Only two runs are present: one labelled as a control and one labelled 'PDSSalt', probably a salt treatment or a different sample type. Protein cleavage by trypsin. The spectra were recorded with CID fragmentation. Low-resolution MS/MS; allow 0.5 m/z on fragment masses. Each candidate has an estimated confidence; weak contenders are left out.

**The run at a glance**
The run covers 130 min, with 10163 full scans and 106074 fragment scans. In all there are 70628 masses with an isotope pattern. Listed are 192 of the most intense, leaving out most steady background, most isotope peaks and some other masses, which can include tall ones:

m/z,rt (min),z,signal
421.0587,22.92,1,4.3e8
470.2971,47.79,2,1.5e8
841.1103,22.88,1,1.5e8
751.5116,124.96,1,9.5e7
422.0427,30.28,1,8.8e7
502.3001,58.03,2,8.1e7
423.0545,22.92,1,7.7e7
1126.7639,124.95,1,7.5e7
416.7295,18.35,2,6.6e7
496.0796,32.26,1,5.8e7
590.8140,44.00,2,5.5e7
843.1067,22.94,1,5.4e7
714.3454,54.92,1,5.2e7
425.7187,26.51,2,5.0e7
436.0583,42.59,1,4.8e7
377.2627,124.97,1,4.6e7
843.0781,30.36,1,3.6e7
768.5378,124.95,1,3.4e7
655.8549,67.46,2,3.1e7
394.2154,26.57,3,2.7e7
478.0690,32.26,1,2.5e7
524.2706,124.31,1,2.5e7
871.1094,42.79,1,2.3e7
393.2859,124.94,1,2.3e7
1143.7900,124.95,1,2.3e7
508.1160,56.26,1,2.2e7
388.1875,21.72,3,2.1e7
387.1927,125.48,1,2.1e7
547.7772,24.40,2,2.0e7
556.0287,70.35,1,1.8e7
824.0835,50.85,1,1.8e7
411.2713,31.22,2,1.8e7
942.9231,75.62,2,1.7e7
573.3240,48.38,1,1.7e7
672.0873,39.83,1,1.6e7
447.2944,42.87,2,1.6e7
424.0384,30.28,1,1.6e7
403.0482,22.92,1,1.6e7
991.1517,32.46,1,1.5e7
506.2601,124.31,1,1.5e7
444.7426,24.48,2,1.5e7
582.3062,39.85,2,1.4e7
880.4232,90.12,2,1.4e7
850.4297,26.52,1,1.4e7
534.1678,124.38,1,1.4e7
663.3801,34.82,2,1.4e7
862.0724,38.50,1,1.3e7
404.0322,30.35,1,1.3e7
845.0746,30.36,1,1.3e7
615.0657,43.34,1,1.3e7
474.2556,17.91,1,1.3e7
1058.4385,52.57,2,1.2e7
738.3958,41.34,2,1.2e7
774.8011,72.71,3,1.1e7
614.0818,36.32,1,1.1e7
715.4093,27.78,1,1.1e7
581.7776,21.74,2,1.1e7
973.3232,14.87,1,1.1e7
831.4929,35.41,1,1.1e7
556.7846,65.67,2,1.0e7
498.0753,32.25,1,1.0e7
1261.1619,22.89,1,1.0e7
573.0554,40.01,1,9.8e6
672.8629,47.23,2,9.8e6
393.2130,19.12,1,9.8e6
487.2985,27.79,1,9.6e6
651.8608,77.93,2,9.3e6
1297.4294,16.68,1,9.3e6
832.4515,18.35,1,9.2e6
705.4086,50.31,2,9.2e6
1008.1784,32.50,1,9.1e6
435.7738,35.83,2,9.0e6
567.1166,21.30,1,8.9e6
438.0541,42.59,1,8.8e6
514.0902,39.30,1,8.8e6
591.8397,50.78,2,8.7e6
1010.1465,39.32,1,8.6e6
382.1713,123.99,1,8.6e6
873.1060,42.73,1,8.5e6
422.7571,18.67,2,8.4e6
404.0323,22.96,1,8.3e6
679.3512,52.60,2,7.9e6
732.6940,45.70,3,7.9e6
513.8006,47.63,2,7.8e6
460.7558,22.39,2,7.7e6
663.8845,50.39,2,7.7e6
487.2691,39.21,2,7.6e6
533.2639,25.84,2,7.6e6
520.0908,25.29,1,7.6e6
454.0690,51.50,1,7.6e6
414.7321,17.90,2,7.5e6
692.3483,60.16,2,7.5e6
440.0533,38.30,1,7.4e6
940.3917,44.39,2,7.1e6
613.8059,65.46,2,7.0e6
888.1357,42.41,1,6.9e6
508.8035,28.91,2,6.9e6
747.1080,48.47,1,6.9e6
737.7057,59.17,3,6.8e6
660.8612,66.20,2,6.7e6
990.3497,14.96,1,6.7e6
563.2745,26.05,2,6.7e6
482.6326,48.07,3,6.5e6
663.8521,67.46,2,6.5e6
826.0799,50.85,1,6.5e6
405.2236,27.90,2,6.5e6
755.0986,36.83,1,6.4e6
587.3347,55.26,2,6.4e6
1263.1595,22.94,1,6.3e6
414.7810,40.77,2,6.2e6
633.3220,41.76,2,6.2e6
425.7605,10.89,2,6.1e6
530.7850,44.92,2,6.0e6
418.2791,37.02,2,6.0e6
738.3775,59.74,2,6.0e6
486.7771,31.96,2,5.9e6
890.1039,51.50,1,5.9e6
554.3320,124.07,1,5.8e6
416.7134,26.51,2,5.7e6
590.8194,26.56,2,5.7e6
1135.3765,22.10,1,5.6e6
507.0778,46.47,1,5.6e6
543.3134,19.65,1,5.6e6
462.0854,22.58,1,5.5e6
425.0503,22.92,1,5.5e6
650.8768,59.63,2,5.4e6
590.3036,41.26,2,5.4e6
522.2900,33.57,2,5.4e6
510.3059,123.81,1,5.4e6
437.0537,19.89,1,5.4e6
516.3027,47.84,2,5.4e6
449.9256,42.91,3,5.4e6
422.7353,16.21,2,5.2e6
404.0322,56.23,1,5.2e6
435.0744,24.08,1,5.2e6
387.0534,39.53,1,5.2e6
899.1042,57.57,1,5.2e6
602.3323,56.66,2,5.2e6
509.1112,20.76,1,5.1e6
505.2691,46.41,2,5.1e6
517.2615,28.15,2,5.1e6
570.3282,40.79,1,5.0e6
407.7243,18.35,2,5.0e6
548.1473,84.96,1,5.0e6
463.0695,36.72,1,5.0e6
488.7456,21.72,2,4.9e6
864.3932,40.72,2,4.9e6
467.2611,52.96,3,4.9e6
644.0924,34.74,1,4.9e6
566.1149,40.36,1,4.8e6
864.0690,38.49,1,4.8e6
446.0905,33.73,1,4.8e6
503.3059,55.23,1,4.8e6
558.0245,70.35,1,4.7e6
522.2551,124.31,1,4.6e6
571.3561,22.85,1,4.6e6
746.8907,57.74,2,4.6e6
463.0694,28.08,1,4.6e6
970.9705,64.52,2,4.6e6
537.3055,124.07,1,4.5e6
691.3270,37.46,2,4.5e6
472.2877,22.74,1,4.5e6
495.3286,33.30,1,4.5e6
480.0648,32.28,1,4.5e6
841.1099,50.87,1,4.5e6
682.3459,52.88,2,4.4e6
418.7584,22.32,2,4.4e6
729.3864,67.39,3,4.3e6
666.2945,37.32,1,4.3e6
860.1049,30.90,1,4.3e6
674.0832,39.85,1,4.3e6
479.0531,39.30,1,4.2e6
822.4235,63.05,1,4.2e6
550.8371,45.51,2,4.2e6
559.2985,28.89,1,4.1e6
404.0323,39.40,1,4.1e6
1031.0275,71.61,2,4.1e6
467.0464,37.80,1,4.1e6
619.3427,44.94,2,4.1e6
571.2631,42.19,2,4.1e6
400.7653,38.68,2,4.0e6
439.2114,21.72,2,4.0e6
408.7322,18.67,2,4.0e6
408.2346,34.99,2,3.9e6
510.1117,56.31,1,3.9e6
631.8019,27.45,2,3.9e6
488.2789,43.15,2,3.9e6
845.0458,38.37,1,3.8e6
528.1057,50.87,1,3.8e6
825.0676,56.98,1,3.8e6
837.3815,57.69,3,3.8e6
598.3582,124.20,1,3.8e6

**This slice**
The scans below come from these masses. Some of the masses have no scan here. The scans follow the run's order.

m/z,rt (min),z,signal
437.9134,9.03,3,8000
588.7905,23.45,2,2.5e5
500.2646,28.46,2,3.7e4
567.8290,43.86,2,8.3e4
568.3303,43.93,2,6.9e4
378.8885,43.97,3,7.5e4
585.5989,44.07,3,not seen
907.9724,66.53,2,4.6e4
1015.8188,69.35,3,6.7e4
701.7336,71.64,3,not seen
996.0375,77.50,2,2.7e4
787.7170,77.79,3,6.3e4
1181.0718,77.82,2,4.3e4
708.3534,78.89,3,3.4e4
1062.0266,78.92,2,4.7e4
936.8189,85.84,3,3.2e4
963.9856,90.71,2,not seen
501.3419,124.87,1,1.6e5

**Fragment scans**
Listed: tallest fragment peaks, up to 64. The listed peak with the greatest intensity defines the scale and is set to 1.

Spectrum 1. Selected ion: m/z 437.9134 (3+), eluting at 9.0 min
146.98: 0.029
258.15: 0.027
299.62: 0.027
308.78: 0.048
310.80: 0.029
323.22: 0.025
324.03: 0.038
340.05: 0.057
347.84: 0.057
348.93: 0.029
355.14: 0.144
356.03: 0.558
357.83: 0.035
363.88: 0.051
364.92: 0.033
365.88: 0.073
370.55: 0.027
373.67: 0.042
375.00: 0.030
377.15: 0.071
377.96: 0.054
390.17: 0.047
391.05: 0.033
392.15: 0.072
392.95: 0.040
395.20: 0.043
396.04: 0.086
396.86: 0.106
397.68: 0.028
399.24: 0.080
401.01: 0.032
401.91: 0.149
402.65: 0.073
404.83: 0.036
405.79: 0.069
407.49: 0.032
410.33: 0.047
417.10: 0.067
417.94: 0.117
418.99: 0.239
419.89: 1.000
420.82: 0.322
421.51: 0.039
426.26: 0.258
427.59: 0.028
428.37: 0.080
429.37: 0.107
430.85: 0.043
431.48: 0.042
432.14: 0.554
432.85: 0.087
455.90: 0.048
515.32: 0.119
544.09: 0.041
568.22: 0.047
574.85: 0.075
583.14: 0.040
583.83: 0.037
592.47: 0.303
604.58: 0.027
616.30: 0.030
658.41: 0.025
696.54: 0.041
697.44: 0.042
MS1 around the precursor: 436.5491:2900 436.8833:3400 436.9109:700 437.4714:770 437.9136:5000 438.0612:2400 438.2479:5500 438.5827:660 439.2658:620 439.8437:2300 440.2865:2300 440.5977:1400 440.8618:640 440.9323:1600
Proposed sequence: KPAAAEKTPAAEK (toss-up)
Peak identities: [(432.14, "prec-H2O^3"), (592.47, "y12^2"), (515.32, "y5"), (417.94, "y4"), (568.22, "b6"), (696.54, "b7"), (616.30, "y6")]

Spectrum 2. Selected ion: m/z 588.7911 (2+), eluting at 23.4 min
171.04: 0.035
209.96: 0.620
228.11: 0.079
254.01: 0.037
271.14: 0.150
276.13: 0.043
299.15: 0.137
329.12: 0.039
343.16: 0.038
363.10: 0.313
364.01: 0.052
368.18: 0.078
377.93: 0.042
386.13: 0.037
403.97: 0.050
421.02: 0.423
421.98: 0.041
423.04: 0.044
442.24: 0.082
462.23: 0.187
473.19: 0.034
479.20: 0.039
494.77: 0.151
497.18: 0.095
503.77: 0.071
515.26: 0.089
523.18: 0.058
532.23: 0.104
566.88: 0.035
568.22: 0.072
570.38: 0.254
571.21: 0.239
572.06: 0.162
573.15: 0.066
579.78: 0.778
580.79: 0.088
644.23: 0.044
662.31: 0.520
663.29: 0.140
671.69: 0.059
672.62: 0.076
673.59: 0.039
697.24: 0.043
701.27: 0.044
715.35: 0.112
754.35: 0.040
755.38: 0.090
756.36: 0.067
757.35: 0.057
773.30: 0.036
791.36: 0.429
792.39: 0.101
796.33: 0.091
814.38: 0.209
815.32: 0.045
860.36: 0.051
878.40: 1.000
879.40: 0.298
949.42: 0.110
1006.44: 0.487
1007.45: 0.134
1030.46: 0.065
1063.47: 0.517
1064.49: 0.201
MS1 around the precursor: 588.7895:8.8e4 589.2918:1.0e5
Proposed sequence: IGGASEAEVSEK (near certain)
Peak identities: [(878.40, "y8"), (579.78, "prec-H2O^2"), (662.31, "y6"), (1063.47, "y11"), (1006.44, "y10"), (791.36, "y7"), (363.10, "y3"), (879.40, "y8 iso1"), (814.38, "b9"), (1064.49, "y11 iso1"), (462.23, "y4"), (494.77, "y10-H2O^2"), (271.14, "a4"), (663.29, "y6 iso1"), (299.15, "b4"), (1007.45, "y10 iso1"), (715.35, "b8"), (949.42, "y9"), (532.23, "y11^2"), (792.39, "y7 iso1"), (497.18, "b6-H2O"), (796.33, "b9-H2O"), (515.26, "b6"), (228.11, "b3"), (368.18, "b5-H2O"), (568.22, "b7-H2O"), (503.77, "y10^2"), (1030.46, "b11"), (364.01, "y3 iso1"), (860.36, "y8-H2O"), (815.32, "b9 iso1"), (644.23, "y6-H2O"), (697.24, "b8-H2O"), (276.13, "y2"), (386.13, "b5"), (773.30, "y7-H2O"), (171.04, "b2")]

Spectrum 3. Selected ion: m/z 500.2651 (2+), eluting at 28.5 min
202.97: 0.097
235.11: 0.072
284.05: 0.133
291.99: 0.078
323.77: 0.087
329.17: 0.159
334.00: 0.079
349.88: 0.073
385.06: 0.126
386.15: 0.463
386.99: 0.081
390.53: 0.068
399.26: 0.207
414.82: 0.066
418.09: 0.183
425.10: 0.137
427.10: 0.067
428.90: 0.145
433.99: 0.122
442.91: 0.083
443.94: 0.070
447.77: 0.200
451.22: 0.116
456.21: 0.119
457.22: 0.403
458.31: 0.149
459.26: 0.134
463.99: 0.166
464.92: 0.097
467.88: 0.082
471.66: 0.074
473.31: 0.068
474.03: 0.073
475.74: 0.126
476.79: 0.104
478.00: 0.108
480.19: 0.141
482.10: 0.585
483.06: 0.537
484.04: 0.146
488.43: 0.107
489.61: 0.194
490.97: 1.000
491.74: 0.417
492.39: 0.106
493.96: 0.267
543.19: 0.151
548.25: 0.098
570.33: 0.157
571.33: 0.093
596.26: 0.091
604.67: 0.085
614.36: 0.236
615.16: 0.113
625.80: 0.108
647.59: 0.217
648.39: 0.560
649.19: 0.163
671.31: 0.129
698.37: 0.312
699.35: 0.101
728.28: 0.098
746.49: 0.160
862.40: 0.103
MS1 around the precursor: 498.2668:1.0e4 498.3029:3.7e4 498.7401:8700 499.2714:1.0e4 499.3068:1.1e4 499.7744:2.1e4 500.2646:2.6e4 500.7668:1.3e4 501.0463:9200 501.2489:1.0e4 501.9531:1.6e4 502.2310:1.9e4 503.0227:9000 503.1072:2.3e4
Proposed sequence: DSVQLAGGPR (near certain)
Peak identities: [(490.97, "prec-H2O^2"), (386.15, "y4"), (457.22, "y5"), (698.37, "y7"), (614.36, "b6"), (399.26, "y8^2"), (329.17, "y3"), (570.33, "y6"), (543.19, "b5"), (458.31, "y5 iso1"), (284.05, "b3-H2O"), (671.31, "b7"), (615.16, "b6 iso1"), (699.35, "y7 iso1"), (728.28, "b8"), (202.97, "b2"), (596.26, "b6-H2O"), (442.91, "y9^2"), (386.99, "y4 iso1"), (349.88, "y7^2")]

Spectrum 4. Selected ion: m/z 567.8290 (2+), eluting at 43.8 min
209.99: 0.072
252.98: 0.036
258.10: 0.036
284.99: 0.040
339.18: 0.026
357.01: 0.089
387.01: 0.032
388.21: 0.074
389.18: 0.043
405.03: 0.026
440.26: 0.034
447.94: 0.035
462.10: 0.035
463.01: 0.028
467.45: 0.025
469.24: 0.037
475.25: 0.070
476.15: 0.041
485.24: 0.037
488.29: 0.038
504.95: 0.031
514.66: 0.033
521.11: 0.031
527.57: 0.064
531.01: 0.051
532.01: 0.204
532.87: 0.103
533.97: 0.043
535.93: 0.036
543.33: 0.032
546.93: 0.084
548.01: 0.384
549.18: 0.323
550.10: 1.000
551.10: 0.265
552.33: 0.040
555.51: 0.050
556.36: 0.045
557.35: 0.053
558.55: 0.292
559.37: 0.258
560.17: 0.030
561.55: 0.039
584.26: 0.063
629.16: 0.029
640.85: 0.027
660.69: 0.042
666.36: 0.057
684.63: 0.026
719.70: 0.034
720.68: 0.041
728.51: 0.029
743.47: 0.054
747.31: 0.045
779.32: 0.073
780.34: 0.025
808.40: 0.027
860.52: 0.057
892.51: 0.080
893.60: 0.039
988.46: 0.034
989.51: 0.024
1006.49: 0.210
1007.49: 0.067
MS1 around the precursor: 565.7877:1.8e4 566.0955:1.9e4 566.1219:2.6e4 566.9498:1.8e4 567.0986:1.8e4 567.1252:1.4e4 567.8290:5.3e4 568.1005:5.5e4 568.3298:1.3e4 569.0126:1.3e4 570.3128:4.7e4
Proposed sequence: KNLIDYIQK (near certain)
Peak identities: [(558.55, "prec-H2O^2"), (1006.49, "y8"), (892.51, "y7"), (388.21, "y3"), (779.32, "y6"), (1007.49, "y8 iso1"), (584.26, "b5"), (860.52, "b7"), (666.36, "y5"), (747.31, "b6"), (893.60, "y7 iso1"), (469.24, "b4"), (258.10, "y2-NH3"), (339.18, "b3-NH3"), (780.34, "y6 iso1")]

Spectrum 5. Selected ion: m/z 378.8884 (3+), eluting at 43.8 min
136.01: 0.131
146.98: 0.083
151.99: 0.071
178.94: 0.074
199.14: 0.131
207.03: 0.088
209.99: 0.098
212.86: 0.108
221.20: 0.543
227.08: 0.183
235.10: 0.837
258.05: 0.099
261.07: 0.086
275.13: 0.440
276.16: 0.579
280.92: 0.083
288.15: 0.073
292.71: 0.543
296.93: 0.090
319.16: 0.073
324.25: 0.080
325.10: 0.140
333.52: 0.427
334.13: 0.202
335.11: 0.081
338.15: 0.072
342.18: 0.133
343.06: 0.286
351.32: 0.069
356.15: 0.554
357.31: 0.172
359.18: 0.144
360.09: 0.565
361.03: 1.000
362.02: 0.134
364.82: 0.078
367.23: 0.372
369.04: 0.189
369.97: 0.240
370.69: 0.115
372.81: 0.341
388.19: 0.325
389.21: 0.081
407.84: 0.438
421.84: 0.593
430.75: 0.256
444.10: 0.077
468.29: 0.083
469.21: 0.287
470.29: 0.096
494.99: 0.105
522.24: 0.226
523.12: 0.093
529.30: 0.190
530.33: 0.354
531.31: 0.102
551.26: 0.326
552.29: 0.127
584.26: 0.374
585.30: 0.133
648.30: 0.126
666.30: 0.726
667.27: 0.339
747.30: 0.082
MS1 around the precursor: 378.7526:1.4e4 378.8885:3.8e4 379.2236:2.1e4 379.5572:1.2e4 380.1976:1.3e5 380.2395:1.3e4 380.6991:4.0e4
Same neutral mass as scan 4, at another charge and at about the same time. Recurring here: scan 4's b4, b5, b6, y3 and y5.
Proposed sequence: KNLIDYIQK (near certain)
Peak identities: [(235.10, "b4^2"), (666.30, "y5"), (276.16, "y4^2"), (356.15, "b3"), (292.71, "b5^2"), (275.13, "y2"), (333.52, "y5^2"), (584.26, "b5"), (372.81, "prec-H2O^3"), (667.27, "y5 iso1"), (551.26, "y4"), (388.19, "y3"), (469.21, "b4"), (430.75, "b7^2"), (357.31, "b3 iso1"), (585.30, "b5 iso1"), (136.01, "imm Y"), (552.29, "y4 iso1"), (494.99, "b8^2 or y8-H2O^2"), (258.05, "y2-NH3"), (470.29, "b4 iso1"), (146.98, "y1"), (747.30, "b6"), (389.21, "y3 iso1"), (338.15, "b3-H2O")]

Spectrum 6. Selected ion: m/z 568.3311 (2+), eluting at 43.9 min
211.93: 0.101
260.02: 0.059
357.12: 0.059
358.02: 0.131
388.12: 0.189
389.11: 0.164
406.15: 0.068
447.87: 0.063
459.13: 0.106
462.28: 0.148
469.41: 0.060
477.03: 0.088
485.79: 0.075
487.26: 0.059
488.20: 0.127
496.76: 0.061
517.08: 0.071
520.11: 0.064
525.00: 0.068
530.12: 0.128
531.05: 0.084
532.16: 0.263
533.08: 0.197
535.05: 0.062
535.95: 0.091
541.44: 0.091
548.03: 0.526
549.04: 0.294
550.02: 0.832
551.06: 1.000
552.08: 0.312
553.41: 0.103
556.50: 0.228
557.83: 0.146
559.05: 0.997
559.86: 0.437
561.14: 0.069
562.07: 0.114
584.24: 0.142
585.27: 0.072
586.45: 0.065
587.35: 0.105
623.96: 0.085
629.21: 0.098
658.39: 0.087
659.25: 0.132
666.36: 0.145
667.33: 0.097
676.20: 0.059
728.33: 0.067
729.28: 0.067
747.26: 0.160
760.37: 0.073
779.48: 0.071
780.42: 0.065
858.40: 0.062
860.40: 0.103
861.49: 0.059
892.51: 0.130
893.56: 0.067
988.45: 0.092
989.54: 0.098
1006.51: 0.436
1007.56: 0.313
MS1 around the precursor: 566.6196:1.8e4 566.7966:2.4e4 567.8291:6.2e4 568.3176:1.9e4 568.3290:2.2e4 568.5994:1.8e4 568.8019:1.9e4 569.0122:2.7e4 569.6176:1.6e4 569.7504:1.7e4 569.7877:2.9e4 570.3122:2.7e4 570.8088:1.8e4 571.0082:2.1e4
Proposed sequence: KNLIDYIQK selected as M+1 (near certain)
Peak identities: [(551.06, "y4"), (559.05, "prec-H2O^2"), (1006.51, "y8"), (1007.56, "y8 iso1"), (552.08, "y4 iso1"), (388.12, "y3"), (747.26, "b6"), (666.36, "y5"), (584.24, "b5"), (892.51, "y7"), (860.40, "b7"), (989.54, "y8-NH3"), (988.45, "b8"), (585.27, "b5 iso1"), (779.48, "y6"), (893.56, "y7 iso1"), (469.41, "b4"), (861.49, "b7 iso1")]

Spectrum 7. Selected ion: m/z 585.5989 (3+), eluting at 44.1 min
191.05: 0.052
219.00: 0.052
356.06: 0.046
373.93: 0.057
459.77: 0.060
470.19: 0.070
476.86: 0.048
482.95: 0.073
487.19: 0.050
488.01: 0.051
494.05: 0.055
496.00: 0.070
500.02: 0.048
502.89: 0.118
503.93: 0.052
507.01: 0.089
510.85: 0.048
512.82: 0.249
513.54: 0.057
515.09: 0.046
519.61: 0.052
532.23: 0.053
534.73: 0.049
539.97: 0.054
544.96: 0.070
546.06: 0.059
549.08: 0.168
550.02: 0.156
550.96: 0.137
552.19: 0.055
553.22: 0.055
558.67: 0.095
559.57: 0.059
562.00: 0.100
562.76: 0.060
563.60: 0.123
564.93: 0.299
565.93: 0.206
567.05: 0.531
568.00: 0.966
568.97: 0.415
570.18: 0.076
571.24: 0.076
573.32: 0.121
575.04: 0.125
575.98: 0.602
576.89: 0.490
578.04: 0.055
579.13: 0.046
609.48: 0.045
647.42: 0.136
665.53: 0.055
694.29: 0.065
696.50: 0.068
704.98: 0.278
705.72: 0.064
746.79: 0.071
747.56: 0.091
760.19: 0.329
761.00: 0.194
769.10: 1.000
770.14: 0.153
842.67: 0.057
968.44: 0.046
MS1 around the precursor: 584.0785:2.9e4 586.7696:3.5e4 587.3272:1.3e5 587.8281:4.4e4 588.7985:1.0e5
Proposed sequence: AFQDC[+57.0215]INHYGSDISK (near certain)
Peak identities: [(769.10, "y13^2"), (567.05, "y10^2"), (704.98, "y12^2 or b12^2"), (549.08, "y5"), (647.42, "y11^2 or b11^2"), (575.04, "b9^2"), (562.00, "y14^3"), (532.23, "y5-NH3"), (191.05, "a2"), (219.00, "b2"), (510.85, "y9^2"), (968.44, "b8-H2O")]

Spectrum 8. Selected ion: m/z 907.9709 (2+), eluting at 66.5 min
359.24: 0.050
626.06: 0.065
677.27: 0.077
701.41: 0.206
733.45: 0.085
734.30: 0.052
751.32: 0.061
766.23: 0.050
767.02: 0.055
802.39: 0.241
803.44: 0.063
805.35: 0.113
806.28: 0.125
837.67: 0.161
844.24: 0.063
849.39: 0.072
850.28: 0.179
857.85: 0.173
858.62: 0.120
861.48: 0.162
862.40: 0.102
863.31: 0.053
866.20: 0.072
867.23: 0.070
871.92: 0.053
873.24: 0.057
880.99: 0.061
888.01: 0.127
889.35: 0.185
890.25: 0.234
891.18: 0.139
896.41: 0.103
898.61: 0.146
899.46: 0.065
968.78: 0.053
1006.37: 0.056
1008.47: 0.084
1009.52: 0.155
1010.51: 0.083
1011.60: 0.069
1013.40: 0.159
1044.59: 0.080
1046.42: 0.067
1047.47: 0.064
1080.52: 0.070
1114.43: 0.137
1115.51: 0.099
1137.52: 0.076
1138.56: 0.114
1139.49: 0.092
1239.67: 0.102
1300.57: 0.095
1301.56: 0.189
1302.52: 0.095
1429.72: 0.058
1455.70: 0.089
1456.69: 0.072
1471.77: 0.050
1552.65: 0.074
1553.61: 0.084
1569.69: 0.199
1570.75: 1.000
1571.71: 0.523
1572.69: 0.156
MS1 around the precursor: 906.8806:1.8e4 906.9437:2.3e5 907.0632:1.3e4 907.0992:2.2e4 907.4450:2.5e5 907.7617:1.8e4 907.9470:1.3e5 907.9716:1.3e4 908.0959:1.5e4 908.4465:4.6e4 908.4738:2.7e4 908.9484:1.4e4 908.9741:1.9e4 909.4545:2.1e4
Proposed sequence: DQDVELAELTPTTAALK (very likely)
Peak identities: [(802.39, "y8"), (701.41, "y7"), (1013.40, "b9"), (1114.43, "b10"), (1044.59, "y10"), (803.44, "y8 iso1"), (359.24, "b3")]

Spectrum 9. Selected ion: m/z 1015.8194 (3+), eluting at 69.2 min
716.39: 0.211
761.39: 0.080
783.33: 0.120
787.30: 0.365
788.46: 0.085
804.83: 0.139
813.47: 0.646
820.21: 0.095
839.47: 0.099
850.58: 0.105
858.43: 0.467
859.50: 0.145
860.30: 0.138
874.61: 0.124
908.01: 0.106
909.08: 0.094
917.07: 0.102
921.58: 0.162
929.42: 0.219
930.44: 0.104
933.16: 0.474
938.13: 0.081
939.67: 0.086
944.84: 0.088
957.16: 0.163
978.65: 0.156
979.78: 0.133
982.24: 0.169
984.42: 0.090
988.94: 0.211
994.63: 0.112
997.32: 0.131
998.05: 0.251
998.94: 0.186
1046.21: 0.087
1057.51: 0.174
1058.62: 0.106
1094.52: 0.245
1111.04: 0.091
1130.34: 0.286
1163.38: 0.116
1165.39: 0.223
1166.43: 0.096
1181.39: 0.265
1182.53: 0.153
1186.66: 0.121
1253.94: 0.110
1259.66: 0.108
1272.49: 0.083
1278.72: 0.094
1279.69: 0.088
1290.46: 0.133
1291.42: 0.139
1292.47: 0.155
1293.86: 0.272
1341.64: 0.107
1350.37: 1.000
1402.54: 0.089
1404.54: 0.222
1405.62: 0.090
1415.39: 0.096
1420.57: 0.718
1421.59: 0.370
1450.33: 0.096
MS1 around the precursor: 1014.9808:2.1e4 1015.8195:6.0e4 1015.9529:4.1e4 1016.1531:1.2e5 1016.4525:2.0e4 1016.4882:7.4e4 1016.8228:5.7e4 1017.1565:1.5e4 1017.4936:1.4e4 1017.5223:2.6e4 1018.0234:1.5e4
Proposed sequence: VNEFGFGGEDEPAAPQTLEGAAAAQQIEAK (very likely)
Peak identities: [(1350.37, "b27^2"), (1420.57, "b14"), (813.47, "y16^2"), (933.16, "y19^2"), (858.43, "y8"), (1421.59, "b14 iso1"), (787.30, "y7"), (1181.39, "b11"), (1094.52, "b22^2"), (1165.39, "b24^2"), (929.42, "y9"), (716.39, "y6"), (1057.51, "y11"), (1182.53, "b11 iso1"), (859.50, "y8 iso1"), (1186.66, "y12"), (1163.38, "b11-H2O"), (1058.62, "y11 iso1"), (1450.33, "b29^2"), (1278.72, "y26^2"), (1402.54, "b14-H2O"), (788.46, "y7 iso1")]

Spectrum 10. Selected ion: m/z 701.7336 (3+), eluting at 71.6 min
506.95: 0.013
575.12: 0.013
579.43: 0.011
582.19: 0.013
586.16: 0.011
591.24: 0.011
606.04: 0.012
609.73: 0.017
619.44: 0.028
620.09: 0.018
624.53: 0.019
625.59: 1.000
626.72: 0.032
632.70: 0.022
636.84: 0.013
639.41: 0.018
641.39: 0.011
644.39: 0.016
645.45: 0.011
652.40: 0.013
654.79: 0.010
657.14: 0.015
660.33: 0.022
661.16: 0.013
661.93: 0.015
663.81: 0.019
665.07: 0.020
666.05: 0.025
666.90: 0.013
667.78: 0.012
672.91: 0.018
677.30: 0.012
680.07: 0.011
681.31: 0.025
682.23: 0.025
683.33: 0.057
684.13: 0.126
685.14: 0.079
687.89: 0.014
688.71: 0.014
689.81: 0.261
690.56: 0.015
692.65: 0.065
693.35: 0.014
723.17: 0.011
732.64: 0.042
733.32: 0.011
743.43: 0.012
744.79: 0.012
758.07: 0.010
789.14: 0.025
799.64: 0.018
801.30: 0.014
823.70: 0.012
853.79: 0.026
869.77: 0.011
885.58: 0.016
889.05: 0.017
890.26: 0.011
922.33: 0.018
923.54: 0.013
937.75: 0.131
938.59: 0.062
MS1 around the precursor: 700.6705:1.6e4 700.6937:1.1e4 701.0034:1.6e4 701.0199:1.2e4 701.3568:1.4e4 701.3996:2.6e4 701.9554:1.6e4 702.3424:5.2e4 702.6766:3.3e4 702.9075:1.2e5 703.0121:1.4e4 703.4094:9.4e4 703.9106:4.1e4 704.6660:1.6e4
Proposed sequence: DLPAELSITPGVVSHNVLLK selected as M+1 (very likely)
Peak identities: [(625.59, "y18^3"), (937.75, "y18^2"), (732.64, "y14^2"), (853.79, "y16^2"), (789.14, "y15^2"), (632.70, "y12^2")]

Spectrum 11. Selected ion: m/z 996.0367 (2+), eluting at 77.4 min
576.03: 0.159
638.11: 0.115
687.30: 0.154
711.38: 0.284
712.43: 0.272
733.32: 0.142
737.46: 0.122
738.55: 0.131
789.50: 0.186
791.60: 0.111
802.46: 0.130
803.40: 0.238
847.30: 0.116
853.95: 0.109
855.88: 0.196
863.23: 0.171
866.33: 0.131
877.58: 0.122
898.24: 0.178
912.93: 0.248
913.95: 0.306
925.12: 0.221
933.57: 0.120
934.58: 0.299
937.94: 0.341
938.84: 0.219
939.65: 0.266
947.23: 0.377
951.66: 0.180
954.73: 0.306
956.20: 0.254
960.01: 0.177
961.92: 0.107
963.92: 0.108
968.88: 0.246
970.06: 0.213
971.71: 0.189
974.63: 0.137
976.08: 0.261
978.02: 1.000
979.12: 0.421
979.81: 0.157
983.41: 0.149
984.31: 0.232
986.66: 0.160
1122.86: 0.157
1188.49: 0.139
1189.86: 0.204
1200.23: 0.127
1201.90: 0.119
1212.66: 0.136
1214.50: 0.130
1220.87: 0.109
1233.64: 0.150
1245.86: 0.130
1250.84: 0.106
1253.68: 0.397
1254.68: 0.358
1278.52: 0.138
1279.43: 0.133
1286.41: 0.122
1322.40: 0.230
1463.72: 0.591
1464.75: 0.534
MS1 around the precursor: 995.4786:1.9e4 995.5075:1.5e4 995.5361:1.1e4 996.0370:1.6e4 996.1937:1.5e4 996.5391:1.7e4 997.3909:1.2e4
Proposed sequence: unassigned

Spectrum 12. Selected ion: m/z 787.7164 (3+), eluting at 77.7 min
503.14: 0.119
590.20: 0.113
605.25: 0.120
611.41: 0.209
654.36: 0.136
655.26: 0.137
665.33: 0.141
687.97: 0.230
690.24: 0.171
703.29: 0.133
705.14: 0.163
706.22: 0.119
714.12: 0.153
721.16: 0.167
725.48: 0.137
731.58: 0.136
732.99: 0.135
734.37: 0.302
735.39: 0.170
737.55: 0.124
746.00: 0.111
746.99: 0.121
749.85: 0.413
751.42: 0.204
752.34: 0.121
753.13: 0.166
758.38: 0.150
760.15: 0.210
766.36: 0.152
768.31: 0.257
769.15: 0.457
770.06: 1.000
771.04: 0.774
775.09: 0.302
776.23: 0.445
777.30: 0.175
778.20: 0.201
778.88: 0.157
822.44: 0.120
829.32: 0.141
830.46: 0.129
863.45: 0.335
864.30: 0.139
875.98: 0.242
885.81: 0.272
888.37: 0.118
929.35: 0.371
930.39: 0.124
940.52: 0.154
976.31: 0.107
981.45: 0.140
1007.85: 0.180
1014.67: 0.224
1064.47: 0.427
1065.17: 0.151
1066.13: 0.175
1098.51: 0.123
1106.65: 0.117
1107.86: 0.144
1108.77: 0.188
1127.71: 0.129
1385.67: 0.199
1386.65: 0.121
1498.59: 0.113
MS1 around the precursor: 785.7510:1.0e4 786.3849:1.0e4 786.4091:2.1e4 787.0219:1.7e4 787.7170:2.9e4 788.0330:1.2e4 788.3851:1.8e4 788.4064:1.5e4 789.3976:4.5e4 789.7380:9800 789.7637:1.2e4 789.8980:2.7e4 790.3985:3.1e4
Proposed sequence: GVIVLEEC[+57.0215]NLEEIEEEELSK (very likely)
Peak identities: [(1064.47, "b18^2"), (749.85, "b13^2"), (863.45, "y7"), (734.37, "y6"), (875.98, "y14^2"), (611.41, "b6"), (1385.67, "b12"), (735.39, "y6 iso1"), (940.52, "y15^2"), (864.30, "y7 iso1"), (731.58, "y12^2"), (1127.71, "b10"), (1386.65, "b12 iso1"), (605.25, "y5")]

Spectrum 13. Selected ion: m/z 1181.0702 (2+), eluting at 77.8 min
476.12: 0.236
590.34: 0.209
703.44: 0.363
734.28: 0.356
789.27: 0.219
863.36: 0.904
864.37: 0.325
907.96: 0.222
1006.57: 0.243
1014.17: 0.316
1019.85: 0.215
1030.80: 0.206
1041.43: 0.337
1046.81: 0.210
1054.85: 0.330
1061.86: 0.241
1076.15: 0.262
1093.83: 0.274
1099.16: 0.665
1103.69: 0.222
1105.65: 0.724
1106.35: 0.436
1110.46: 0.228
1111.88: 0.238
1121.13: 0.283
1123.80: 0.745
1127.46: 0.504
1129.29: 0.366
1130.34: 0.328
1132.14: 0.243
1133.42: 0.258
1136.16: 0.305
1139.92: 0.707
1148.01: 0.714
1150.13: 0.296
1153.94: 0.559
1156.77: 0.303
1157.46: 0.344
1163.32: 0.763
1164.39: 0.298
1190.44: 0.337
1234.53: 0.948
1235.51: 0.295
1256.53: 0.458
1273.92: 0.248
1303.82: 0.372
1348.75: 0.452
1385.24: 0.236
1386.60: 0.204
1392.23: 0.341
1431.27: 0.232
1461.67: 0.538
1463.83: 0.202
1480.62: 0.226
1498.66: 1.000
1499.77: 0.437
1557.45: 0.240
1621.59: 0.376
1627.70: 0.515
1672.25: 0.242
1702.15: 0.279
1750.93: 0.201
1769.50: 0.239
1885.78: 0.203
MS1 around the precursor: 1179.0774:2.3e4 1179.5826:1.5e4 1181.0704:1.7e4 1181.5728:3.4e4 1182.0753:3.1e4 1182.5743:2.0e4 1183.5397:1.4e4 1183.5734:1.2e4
Same neutral mass as scan 12, at another charge and at about the same time. The peaks in common include scan 12's b10, y6 and y7.
Proposed sequence: GVIVLEEC[+57.0215]NLEEIEEEELSK (near certain)
Peak identities: [(1498.66, "b13"), (1234.53, "y10"), (863.36, "y7"), (1105.65, "y9"), (1461.67, "y12"), (1627.70, "b14"), (1127.46, "b10"), (1256.53, "b11"), (1499.77, "b13 iso1"), (1621.59, "y13"), (734.28, "y6"), (864.37, "y7 iso1"), (1235.51, "y10 iso1"), (476.12, "y4"), (1110.46, "b10-NH3"), (1480.62, "b13-H2O"), (1885.78, "b16")]

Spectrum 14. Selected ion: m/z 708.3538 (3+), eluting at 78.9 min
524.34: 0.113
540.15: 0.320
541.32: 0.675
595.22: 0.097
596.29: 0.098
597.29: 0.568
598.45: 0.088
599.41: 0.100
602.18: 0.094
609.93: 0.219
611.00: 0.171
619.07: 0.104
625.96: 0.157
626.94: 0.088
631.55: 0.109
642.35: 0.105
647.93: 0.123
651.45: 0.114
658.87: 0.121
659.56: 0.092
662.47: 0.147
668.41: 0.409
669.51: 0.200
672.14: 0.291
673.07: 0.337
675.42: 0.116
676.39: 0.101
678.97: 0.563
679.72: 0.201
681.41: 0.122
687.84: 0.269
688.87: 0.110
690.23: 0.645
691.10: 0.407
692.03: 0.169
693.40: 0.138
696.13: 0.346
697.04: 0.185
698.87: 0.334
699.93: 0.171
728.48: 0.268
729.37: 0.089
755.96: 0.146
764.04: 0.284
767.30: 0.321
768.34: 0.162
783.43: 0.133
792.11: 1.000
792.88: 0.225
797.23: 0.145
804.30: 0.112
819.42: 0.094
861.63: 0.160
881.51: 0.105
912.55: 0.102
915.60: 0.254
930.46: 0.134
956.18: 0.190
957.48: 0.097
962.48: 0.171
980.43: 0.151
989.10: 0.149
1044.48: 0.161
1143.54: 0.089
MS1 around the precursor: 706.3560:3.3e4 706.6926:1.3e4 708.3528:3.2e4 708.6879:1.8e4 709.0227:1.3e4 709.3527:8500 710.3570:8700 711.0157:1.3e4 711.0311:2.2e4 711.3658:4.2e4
Proposed sequence: VIDNVPADGVVNYVAGDMFK (near certain)
Peak identities: [(792.11, "y15^2"), (541.32, "b5"), (597.29, "y5"), (678.97, "b13^2"), (668.41, "y6"), (767.30, "y7"), (540.15, "y4"), (764.04, "b15^2"), (728.48, "b14^2"), (915.60, "b18^2"), (669.51, "y6 iso1"), (956.18, "y18^2"), (768.34, "y7 iso1"), (1044.48, "y9"), (980.43, "b10"), (989.10, "b19^2"), (930.46, "y8"), (881.51, "b9"), (1143.54, "y10"), (598.45, "y5 iso1")]

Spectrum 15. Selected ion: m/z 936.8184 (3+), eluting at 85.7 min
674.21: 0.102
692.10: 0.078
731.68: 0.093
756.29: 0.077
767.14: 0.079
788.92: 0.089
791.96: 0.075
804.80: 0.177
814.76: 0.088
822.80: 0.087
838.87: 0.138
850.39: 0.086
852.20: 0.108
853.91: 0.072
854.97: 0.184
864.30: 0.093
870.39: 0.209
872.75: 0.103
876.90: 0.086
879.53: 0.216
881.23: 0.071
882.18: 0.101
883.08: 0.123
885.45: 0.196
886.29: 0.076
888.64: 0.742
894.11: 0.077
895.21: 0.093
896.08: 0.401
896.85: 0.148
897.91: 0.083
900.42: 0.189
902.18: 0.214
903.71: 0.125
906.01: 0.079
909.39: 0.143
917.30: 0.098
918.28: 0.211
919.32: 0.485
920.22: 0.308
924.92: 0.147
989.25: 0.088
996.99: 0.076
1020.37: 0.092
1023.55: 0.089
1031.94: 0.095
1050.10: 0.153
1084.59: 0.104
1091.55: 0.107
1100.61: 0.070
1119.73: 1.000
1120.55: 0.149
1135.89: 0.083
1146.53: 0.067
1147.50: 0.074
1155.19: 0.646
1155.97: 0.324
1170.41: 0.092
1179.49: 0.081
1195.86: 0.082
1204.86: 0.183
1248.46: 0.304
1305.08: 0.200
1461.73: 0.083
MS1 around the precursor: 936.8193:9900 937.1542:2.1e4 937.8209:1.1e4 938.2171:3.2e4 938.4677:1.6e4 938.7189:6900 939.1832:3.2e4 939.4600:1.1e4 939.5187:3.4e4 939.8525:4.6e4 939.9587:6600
Proposed sequence: SLLSVAPLNDILHEGSAANDAVETMIK (likely)
Peak identities: [(1119.73, "y21^2"), (1155.19, "y22^2"), (1248.46, "y24^2"), (870.39, "y25^3"), (1305.08, "y25^2"), (900.42, "y17^2"), (1204.86, "y23^2"), (1091.55, "y10"), (895.21, "b18^2"), (1020.37, "y9")]

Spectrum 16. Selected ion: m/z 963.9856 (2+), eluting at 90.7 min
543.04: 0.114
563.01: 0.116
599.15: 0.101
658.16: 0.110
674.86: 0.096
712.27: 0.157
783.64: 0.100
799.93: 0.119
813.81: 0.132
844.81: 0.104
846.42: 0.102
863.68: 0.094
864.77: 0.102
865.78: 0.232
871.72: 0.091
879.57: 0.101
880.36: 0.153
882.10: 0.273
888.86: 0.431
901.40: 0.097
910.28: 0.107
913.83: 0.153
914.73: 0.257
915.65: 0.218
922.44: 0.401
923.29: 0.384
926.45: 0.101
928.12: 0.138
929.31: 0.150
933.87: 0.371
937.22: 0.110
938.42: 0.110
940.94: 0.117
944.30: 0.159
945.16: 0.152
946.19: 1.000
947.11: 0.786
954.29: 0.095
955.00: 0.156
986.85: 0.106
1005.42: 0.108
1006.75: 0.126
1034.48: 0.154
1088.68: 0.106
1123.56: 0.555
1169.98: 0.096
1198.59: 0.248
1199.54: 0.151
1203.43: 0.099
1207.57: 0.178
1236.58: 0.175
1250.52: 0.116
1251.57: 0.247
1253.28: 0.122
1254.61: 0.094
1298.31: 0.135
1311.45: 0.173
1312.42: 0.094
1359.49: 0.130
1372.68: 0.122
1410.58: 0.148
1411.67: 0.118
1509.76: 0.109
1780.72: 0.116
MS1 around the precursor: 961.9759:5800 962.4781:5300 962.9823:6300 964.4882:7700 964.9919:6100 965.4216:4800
Proposed sequence: FNLAAVIFQDMSATEAAK (very likely)
Peak identities: [(923.29, "y9"), (1198.59, "y11"), (1311.45, "y12"), (712.27, "b7-NH3"), (955.00, "prec-H2O^2"), (1199.54, "y11 iso1"), (1410.58, "y13"), (1411.67, "y13 iso1"), (1780.72, "b17"), (1250.52, "b11"), (1509.76, "b14"), (599.15, "b6-NH3"), (1312.42, "y12 iso1")]

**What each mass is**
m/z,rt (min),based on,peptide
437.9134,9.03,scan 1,KPAAAEKTPAAEK (only a guess)
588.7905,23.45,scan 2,IGGASEAEVSEK
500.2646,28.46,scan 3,DSVQLAGGPR
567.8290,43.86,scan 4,KNLIDYIQK
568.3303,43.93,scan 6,KNLIDYIQK selected as M+1
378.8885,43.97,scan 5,KNLIDYIQK
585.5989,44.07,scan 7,AFQDC[+57.0215]INHYGSDISK
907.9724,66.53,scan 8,DQDVELAELTPTTAALK
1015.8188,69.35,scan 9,VNEFGFGGEDEPAAPQTLEGAAAAQQIEAK
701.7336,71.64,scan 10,DLPAELSITPGVVSHNVLLK selected as M+1
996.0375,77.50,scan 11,unlabelled
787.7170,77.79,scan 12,GVIVLEEC[+57.0215]NLEEIEEEELSK
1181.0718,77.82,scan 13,GVIVLEEC[+57.0215]NLEEIEEEELSK
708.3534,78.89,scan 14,VIDNVPADGVVNYVAGDMFK
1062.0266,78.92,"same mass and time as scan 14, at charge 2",VIDNVPADGVVNYVAGDMFK
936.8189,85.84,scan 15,SLLSVAPLNDILHEGSAANDAVETMIK (uncertain)
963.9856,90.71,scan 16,FNLAAVIFQDMSATEAAK
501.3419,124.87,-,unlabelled